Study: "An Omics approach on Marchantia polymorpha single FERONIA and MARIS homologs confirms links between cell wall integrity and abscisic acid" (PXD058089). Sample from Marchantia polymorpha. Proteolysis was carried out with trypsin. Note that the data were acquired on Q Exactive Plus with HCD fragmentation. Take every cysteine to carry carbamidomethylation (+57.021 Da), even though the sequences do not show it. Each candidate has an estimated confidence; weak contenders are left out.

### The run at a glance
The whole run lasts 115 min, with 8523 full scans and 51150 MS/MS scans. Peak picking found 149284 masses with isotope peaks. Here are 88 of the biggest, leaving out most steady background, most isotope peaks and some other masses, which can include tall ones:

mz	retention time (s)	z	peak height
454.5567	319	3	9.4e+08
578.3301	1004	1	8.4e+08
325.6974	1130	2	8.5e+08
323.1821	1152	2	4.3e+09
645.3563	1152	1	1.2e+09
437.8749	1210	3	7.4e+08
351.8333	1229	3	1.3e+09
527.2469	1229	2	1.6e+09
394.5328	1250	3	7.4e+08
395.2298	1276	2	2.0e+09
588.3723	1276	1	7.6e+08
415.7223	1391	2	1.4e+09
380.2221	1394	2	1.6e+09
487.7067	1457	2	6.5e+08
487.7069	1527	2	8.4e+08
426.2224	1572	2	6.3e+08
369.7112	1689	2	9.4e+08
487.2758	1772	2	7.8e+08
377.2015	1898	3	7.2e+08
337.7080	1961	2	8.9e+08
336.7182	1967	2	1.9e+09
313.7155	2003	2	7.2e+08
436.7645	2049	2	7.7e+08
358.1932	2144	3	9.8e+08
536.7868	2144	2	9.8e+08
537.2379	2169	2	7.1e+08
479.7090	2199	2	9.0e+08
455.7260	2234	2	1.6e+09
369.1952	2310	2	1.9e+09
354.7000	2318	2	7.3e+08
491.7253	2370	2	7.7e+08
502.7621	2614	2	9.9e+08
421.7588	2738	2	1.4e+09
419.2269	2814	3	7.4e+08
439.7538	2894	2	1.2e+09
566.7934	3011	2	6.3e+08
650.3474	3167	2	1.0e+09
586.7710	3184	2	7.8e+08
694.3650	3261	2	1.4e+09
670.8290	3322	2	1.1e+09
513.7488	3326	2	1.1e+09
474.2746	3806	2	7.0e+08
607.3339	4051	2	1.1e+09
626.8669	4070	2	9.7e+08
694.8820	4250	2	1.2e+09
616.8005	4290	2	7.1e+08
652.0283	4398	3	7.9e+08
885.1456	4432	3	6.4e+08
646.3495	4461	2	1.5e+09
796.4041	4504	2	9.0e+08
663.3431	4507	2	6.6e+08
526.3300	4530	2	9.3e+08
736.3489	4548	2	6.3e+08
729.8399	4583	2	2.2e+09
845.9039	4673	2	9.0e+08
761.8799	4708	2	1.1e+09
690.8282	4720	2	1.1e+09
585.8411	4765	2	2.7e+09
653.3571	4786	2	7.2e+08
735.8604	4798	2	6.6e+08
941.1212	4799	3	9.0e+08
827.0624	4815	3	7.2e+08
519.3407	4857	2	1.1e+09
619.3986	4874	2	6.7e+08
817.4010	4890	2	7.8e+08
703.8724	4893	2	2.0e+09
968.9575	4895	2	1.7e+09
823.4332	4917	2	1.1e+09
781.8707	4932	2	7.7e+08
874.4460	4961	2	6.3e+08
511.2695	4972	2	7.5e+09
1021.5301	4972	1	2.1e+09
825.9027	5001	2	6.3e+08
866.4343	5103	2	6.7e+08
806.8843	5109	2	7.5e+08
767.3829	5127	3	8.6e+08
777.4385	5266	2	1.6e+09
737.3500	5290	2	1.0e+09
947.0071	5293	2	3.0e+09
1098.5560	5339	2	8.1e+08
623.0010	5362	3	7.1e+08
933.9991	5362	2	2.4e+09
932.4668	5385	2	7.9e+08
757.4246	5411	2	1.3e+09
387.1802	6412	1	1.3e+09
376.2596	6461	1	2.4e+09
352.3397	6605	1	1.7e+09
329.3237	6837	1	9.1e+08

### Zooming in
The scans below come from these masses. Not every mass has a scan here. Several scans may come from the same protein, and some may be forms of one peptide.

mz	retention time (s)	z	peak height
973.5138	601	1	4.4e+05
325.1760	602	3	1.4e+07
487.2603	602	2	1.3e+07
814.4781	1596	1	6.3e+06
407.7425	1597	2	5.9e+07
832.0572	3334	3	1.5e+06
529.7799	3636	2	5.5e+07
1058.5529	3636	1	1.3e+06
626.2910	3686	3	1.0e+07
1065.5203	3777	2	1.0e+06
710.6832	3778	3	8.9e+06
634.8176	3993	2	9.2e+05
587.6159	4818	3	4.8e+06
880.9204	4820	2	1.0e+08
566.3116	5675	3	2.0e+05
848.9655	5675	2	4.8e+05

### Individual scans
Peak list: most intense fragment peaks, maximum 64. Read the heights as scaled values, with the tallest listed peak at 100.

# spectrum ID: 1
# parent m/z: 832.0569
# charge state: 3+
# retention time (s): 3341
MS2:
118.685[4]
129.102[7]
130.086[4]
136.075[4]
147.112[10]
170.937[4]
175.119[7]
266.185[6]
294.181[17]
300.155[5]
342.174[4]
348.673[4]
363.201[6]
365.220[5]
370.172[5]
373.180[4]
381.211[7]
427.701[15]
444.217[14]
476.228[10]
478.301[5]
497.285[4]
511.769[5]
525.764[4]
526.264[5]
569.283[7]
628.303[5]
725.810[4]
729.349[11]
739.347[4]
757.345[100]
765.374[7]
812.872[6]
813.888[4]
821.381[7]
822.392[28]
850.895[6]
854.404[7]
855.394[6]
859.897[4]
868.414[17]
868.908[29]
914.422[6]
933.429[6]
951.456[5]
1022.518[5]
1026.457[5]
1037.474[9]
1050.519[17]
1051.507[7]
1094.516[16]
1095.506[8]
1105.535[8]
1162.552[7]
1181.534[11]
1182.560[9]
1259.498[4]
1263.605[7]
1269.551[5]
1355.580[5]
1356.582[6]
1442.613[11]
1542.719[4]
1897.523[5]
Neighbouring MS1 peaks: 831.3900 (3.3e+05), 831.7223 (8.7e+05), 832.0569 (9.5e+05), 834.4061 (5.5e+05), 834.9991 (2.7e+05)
Peptide matches:
1. RSEAPSEPPVSSSSGSQGGDDLAFK with an M+2 precursor (secure, 99%)
What each peak is:
* 147.112 = y1
* 294.181 = y2
* 365.220 = y3
* 478.301 = y4
* 765.374 = y7
* 822.392 = y8
* 1037.474 = y10
* 1094.516 = y11
* 1181.534 = y12
* 1442.613 = y15
* 868.414 = y18++
* 373.180 = b3
* 444.217 = b4
* 628.303 = b6
* 757.345 = b7
* 854.404 = b8
* 427.701 = b8++
* 951.456 = b9
* 476.228 = b9++
* 1050.519 = b10
* 525.764 = b10++
* 569.283 = b11++
* 1542.719 = b16
* 129.102 = y1-H2O
* 130.086 = y1-NH3
* 859.897 = y18-NH3++
* 1051.507 = y22-H2O++
* 739.347 = b7-H2O
* 370.172 = b7-H2O++
* 933.429 = b9-H2O
* 855.394 = b18-H2O++
* 729.349 = a7
* 1022.518 = a10
* 300.155 = int DLA
* 381.211 = int PPVS
* 526.264 = b10++ isotope
* 868.908 = y18++ isotope

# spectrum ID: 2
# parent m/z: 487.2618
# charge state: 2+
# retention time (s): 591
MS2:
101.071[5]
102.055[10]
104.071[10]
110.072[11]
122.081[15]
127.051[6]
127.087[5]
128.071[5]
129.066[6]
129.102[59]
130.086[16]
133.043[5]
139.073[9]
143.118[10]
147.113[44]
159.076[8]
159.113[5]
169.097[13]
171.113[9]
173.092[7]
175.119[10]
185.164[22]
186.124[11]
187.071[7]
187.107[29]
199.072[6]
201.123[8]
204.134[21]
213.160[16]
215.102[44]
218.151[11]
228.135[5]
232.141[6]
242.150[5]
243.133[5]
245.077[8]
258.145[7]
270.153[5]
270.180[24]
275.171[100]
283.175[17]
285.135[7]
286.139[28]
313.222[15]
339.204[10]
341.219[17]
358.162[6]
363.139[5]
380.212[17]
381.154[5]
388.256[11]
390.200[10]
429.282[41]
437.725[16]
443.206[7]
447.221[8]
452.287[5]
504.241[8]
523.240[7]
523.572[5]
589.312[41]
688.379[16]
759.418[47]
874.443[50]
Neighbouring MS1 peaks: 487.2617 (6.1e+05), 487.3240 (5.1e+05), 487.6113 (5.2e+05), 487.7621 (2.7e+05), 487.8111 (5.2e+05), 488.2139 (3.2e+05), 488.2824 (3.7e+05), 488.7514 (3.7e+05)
Peptide matches:
1. VDAVCPGKK (secure, 98%)
What each peak is:
* 147.113 = y1
* 429.282 = y4
* 589.312 = y5
* 688.379 = y6
* 759.418 = y7
* 380.212 = y7++
* 874.443 = y8
* 437.725 = y8++
* 215.102 = b2
* 286.139 = b3
* 129.102 = y1-H2O
* 130.086 = y1-NH3
* 187.107 = a2
* 258.145 = a3
* 283.175 = int PGK
* 443.206 = int CPGK
* 133.043 = imm(C(cam))

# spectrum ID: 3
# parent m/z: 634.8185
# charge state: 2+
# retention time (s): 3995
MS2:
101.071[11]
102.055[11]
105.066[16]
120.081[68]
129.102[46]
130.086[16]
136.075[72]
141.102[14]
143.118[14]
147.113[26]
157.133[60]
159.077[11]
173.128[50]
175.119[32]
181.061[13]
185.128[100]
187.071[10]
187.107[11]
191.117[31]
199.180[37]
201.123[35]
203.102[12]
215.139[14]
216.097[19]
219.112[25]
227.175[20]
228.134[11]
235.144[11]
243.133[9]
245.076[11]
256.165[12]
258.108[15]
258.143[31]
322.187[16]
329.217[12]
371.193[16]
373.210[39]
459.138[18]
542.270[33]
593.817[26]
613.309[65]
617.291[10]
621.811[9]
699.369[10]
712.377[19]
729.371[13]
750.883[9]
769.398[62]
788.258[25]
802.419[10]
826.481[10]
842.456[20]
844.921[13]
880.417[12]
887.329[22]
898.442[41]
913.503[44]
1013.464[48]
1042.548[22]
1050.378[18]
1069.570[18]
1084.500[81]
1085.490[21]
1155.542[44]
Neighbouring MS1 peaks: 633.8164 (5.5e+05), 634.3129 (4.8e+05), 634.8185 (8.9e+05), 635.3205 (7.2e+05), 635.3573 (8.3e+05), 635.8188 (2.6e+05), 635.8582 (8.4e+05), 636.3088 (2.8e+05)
Peptide matches:
1. IAADEGVAGFYR (secure, 99%)
What each peak is:
* 175.119 = y1
* 542.270 = y4
* 613.309 = y5
* 712.377 = y6
* 769.398 = y7
* 898.442 = y8
* 1013.464 = y9
* 1084.500 = y10
* 1155.542 = y11
* 185.128 = b2
* 256.165 = b3
* 371.193 = b4
* 157.133 = a2
* 159.077 = int AD-CO
* 187.071 = int AD
* 228.134 = int GVA
* 245.076 = int DE
* 258.108 = int AAD
* 102.055 = imm(E)
* 120.081 = imm(F)
* 136.075 = imm(Y)

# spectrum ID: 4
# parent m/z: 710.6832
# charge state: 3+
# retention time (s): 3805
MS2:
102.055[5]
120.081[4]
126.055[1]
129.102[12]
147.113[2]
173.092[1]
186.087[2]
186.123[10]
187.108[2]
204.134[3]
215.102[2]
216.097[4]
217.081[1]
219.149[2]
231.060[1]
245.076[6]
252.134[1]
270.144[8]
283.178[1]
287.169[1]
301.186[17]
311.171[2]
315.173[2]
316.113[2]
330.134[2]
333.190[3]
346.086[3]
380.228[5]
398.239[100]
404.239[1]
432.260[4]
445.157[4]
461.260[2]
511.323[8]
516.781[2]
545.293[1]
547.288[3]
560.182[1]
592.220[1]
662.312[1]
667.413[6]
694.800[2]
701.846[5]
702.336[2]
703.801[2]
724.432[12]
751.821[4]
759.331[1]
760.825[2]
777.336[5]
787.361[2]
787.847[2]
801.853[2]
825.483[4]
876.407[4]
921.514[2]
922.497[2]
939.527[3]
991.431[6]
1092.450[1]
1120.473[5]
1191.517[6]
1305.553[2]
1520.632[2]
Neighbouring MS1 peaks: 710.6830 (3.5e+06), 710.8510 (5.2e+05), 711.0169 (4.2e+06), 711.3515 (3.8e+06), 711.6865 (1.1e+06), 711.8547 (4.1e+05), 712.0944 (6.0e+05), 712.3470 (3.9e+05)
Peptide matches:
1. GKFVDDDVDEANTGGVIPPGK (secure, 99%)
What each peak is:
* 147.113 = y1
* 204.134 = y2
* 301.186 = y3
* 398.239 = y4
* 511.323 = y5
* 667.413 = y7
* 724.432 = y8
* 825.483 = y9
* 939.527 = y10
* 186.123 = b2
* 333.190 = b3
* 432.260 = b4
* 547.288 = b5
* 662.312 = b6
* 777.336 = b7
* 876.407 = b8
* 991.431 = b9
* 1120.473 = b10
* 1191.517 = b11
* 1305.553 = b12
* 703.801 = b13++
* 1520.632 = b15
* 760.825 = b15++
* 129.102 = y1-H2O
* 187.108 = y2-NH3
* 283.178 = y3-H2O
* 380.228 = y4-H2O
* 404.239 = y9-H2O++
* 921.514 = y10-H2O
* 922.497 = y10-NH3
* 461.260 = y10-H2O++
* 759.331 = b7-H2O
* 694.800 = b13-H2O++
* 751.821 = b15-H2O++
* 801.853 = b16-NH3++
* 186.087 = int AN
* 215.102 = int VD
* 216.097 = int NT
* 217.081 = int DE-CO
* 231.060 = int DD
* 245.076 = int DE
* 252.134 = int PPG
* 316.113 = int DEA
* 346.086 = int DDD
* 445.157 = int VDDD
* 102.055 = imm(E)
* 120.081 = imm(F)

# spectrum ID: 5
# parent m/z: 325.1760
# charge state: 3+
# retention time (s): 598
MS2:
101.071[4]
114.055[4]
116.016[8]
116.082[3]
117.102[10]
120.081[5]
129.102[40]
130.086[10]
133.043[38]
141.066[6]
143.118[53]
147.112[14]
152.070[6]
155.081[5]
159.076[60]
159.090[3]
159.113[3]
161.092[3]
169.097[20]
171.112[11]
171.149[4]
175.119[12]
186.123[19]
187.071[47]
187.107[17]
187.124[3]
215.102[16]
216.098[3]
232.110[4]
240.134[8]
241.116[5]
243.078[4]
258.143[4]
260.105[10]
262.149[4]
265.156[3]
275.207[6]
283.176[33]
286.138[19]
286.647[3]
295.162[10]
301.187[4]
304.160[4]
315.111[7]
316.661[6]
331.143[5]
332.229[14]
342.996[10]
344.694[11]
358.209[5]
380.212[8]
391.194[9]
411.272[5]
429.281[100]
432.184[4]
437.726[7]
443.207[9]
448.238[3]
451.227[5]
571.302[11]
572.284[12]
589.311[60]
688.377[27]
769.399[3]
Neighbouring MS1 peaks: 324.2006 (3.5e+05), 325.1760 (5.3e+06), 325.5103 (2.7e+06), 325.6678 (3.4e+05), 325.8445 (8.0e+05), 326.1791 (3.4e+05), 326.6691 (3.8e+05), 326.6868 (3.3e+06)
Same neutral mass as scan 2, in a different charge state and at about the same time. Recurring here: that scan's b2, b3, y1, y4, y5, y6, y7++ and y8++.
Peptide matches:
1. VDAVCPGKK (secure, 99%)
What each peak is:
* 147.112 = y1
* 275.207 = y2
* 332.229 = y3
* 429.281 = y4
* 589.311 = y5
* 295.162 = y5++
* 688.377 = y6
* 344.694 = y6++
* 380.212 = y7++
* 437.726 = y8++
* 215.102 = b2
* 286.138 = b3
* 129.102 = y1-H2O
* 130.086 = y1-NH3
* 411.272 = y4-H2O
* 572.284 = y5-NH3
* 286.647 = y5-NH3++
* 187.107 = a2
* 258.143 = a3
* 283.176 = int PGK
* 315.111 = int CPG
* 331.143 = int AVC
* 443.207 = int CPGK
* 133.043 = imm(C(cam))

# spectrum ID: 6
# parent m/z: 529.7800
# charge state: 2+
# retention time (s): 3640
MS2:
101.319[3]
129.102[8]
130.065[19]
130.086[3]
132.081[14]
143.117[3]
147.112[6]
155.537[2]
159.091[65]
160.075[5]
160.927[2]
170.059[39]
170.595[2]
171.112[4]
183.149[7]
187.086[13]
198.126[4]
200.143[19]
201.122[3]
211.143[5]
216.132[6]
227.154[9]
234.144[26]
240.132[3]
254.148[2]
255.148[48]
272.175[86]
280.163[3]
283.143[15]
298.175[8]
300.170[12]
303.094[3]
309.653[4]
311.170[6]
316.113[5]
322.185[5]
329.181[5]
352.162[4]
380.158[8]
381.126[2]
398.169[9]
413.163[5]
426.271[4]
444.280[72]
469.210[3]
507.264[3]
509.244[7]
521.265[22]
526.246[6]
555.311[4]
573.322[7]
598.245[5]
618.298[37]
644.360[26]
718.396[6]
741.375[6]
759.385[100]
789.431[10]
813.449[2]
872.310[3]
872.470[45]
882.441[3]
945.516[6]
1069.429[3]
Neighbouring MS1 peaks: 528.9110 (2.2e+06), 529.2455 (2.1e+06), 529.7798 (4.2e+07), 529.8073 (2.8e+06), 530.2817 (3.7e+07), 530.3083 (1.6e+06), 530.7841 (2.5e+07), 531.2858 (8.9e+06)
Peptide matches:
1. WLDAEPISK (secure, 99%)
What each peak is:
* 147.112 = y1
* 234.144 = y2
* 444.280 = y4
* 573.322 = y5
* 644.360 = y6
* 759.385 = y7
* 872.470 = y8
* 300.170 = b2
* 129.102 = y1-H2O
* 130.086 = y1-NH3
* 216.132 = y2-H2O
* 426.271 = y4-H2O
* 555.311 = y5-H2O
* 741.375 = y7-H2O
* 272.175 = a2
* 521.265 = p-NH3++
* 183.149 = int PI-CO
* 201.122 = int IS
* 211.143 = int PI
* 280.163 = int PIS-H2O
* 298.175 = int PIS
* 316.113 = int DAE
* 413.163 = int DAEP
* 159.091 = imm(W)

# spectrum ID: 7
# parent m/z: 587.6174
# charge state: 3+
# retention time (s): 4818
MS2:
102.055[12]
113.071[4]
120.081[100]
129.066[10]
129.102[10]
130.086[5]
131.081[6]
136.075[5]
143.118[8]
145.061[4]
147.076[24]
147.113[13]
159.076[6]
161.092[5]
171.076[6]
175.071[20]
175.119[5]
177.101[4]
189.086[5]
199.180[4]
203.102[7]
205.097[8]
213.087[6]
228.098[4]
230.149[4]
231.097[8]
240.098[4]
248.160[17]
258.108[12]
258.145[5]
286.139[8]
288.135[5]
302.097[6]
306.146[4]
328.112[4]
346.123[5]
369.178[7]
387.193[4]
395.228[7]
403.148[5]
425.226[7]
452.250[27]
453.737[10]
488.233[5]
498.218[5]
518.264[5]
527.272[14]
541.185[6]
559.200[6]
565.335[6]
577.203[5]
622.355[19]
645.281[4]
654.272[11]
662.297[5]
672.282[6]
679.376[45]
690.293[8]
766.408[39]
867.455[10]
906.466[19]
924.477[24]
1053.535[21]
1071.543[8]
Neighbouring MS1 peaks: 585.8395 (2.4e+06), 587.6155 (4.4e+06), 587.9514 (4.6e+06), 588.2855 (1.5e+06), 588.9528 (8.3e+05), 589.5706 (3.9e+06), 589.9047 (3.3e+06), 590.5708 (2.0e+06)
Peptide matches:
1. SSTEDGIFGTSGGIGFTK (secure, 99%)
What each peak is:
* 147.113 = y1
* 248.160 = y2
* 395.228 = y3
* 452.250 = y4
* 565.335 = y5
* 622.355 = y6
* 679.376 = y7
* 766.408 = y8
* 867.455 = y9
* 924.477 = y10
* 1071.543 = y11
* 175.071 = b2
* 577.203 = b6
* 690.293 = b7
* 129.102 = y1-H2O
* 130.086 = y1-NH3
* 230.149 = y2-H2O
* 425.226 = y9-H2O++
* 906.466 = y10-H2O
* 453.737 = y10-H2O++
* 1053.535 = y11-H2O
* 527.272 = y11-H2O++
* 258.108 = b3-H2O
* 559.200 = b6-H2O
* 672.282 = b7-H2O
* 147.076 = a2
* 662.297 = a7
* 131.081 = int GT-CO
* 145.061 = int SG
* 159.076 = int GT
* 161.092 = int ST-CO
* 171.076 = int ST-H2O
* 177.101 = int FG-CO
* 189.086 = int ST
* 203.102 = int TE-CO
* 205.097 = int FG
* 213.087 = int TE-H2O
* 231.097 = int TE
* 286.139 = int DGI
* 288.135 = int FGT-H2O
* 302.097 = int EDG
* 306.146 = int FGT
* 328.112 = int TED-H2O
* 346.123 = int TED
* 403.148 = int TEDG
* 102.055 = imm(E)
* 120.081 = imm(F)

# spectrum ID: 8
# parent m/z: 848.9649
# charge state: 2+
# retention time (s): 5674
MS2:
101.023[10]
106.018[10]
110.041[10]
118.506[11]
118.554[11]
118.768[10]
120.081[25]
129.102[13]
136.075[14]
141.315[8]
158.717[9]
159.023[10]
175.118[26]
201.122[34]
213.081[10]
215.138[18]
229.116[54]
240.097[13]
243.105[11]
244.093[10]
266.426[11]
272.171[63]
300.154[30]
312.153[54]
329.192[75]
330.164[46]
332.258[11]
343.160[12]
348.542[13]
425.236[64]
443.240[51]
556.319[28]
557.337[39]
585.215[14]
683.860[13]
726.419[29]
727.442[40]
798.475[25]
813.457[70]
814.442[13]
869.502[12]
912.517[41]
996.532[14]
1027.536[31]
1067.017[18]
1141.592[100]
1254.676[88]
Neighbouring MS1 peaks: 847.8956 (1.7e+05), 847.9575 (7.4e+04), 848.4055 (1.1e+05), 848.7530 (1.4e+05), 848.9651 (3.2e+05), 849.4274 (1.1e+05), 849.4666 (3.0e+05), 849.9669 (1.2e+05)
Peptide matches:
1. DITILNDVSGIINPGR (secure, 99%)
What each peak is:
* 175.118 = y1
* 329.192 = y3
* 443.240 = y4
* 556.319 = y5
* 726.419 = y7
* 813.457 = y8
* 912.517 = y9
* 1027.536 = y10
* 229.116 = b2
* 330.164 = b3
* 1141.592 = b11
* 1254.676 = b12
* 312.153 = b3-H2O
* 425.236 = b4-H2O
* 201.122 = a2
* 215.138 = int IT
* 343.160 = int LND
Probable second peptide in the scan: DLAVQFGMLDPDEQDAAGIPLTAR, charge 3, m/z 848.42; its peaks: b3 300.154, y5 557.337, y7 727.442, y8 798.475

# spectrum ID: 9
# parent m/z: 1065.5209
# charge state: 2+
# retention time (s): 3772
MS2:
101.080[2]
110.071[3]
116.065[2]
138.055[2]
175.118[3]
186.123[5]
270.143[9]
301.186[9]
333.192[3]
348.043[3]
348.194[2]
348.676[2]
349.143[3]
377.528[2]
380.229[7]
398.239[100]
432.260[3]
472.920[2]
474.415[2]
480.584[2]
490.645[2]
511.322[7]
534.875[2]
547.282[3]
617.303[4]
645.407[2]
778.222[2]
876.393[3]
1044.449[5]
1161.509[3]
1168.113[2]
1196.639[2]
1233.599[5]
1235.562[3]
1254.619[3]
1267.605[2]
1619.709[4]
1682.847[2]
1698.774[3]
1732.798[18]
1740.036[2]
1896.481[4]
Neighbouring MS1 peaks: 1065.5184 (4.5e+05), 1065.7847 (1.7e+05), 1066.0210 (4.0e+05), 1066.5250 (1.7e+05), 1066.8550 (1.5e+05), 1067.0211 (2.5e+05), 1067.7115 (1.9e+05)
The same neutral mass as scan 4, at another charge. The peaks in common include scan 4's b2, b3, b4, b5, y3, y4 and y5.
Peptide matches:
1. GKFVDDDVDEANTGGVIPPGK (probable, 90%)
What each peak is:
* 301.186 = y3
* 398.239 = y4
* 511.322 = y5
* 1254.619 = y13
* 1698.774 = y17
* 186.123 = b2
* 333.192 = b3
* 432.260 = b4
* 547.282 = b5
* 1619.709 = b16
* 1732.798 = b17
* 380.229 = y4-H2O

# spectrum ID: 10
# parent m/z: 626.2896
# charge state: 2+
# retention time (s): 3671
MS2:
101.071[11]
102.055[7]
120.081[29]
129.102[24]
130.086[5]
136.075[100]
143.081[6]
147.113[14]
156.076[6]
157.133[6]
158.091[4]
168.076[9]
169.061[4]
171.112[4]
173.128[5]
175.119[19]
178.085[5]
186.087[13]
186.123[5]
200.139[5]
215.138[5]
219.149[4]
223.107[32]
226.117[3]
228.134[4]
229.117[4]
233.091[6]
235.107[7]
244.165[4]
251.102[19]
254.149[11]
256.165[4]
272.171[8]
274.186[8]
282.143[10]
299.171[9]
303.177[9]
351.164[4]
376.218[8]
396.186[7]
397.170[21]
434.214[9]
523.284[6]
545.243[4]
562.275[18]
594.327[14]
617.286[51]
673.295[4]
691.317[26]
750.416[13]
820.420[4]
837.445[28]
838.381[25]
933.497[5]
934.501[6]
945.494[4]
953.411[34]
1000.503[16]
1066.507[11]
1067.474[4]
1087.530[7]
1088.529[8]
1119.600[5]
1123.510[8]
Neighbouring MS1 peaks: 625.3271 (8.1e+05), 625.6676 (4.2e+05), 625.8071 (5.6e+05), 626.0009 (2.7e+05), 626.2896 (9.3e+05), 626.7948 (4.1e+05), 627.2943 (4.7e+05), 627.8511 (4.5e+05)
Peptide matches:
1. QGIDFEQMQR (probable, 90%)
What each peak is:
* 175.119 = y1
* 303.177 = y2
* 434.214 = y3
* 562.275 = y4
* 691.317 = y5
* 838.381 = y6
* 953.411 = y7
* 1066.507 = y8
* 1123.510 = y9
* 186.087 = b2
* 299.171 = b3
* 545.243 = y4-NH3
* 168.076 = b2-H2O
* 169.061 = b2-NH3
* 282.143 = b3-NH3
* 396.186 = b4-H2O
* 397.170 = b4-NH3
* 101.071 = a1
* 158.091 = a2
* 617.286 = p-H2O++
* 171.112 = int GI
* 229.117 = int ID
* 102.055 = imm(E)
* 120.081 = imm(F)

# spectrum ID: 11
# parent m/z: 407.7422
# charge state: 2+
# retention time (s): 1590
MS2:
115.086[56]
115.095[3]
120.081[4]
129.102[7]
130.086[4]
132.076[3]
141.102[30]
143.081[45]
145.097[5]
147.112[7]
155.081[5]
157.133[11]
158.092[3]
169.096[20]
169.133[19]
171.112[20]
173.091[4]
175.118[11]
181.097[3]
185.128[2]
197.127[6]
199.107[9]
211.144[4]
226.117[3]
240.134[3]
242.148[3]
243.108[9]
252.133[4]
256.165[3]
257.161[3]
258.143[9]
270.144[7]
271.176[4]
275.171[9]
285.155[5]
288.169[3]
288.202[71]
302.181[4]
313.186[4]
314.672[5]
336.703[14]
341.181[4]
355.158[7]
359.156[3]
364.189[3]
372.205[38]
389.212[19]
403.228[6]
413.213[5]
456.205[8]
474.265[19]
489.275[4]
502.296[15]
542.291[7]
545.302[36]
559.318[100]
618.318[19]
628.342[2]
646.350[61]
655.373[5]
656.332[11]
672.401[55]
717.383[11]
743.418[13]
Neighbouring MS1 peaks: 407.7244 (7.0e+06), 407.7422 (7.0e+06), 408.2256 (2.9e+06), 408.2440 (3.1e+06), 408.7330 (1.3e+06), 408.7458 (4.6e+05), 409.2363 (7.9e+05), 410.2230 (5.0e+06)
Peptide matches:
1. AALGLNQK (secure, 99%)
What each peak is:
* 147.112 = y1
* 275.171 = y2
* 389.212 = y3
* 502.296 = y4
* 559.318 = y5
* 672.401 = y6
* 336.703 = y6++
* 143.081 = b2
* 256.165 = b3
* 313.186 = b4
* 129.102 = y1-H2O
* 130.086 = y1-NH3
* 257.161 = y2-H2O
* 258.143 = y2-NH3
* 542.291 = y5-NH3
* 655.373 = y6-NH3
* 115.086 = a2
* 242.148 = int ALG
* 285.155 = int GLN
* 413.213 = int GLNQ
Probable second peptide in the scan: APTAADLR, charge 2, m/z 407.72; its peaks: b2 169.096, y1 175.118, b3 270.144, y2 288.202, b4 341.181, y3 403.228, y4 474.265, y5 545.302, y6 646.350

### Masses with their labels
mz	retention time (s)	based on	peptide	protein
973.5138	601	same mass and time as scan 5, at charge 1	VDAVCPGKK	DJ-1/PfpI domain-containing protein (A0A176W651)
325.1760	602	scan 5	VDAVCPGKK	DJ-1/PfpI domain-containing protein (A0A176W651)
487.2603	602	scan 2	VDAVCPGKK	DJ-1/PfpI domain-containing protein (A0A176W651)
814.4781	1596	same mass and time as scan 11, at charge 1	AALGLNQK	Uncharacterized protein (A0A176WDR9)
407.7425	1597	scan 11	AALGLNQK	Uncharacterized protein (A0A176WDR9)
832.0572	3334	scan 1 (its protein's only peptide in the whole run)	RSEAPSEPPVSSSSGSQGGDDLAFK with an M+2 precursor	Mitochondrial carrier protein (A0A176WK57) (rests on one peptide)
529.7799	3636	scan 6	WLDAEPISK	DJ-1/PfpI domain-containing protein (A0A176W651)
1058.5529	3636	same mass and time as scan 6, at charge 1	WLDAEPISK	DJ-1/PfpI domain-containing protein (A0A176W651)
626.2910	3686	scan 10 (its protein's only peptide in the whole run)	QGIDFEQMQR	Protein kinase domain-containing protein (A0AAF6BAL1) (rests on one peptide)
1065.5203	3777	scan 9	GKFVDDDVDEANTGGVIPPGK	Uncharacterized protein (A0A176WDR9)
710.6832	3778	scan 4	GKFVDDDVDEANTGGVIPPGK	Uncharacterized protein (A0A176WDR9)
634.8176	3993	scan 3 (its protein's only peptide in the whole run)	IAADEGVAGFYR	Mitochondrial carrier protein (A0A176WK57) (rests on one peptide)
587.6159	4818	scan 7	SSTEDGIFGTSGGIGFTK	Uncharacterized protein (A0A176WDR9)
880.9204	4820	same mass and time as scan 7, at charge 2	SSTEDGIFGTSGGIGFTK	Uncharacterized protein (A0A176WDR9)
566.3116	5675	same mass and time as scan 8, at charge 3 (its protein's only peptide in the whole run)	DITILNDVSGIINPGR	ABC transporter domain-containing protein (A0AAF6B743) (rests on one peptide)
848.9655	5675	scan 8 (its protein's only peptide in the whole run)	DITILNDVSGIINPGR	ABC transporter domain-containing protein (A0AAF6B743) (rests on one peptide)

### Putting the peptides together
- Scans 1 and 3: 2 peptides of Mitochondrial carrier protein (AXG93_1467s1400, A0A176WK57). These scans cover residues 413-424 and 459-483 of its 509 residues.
- Scans 2, 5 and 6: 2 peptides of DJ-1/PfpI domain-containing protein (AXG93_115s1600, A0A176W651). These scans cover residues 33-41 and 153-161 of its 387 residues.
- Scans 4, 7, 9 and 11: 3 peptides of Uncharacterized protein (AXG93_424s1050, A0A176WDR9). These scans cover residues 85-102, 168-188 and 192-199 of its 281 residues.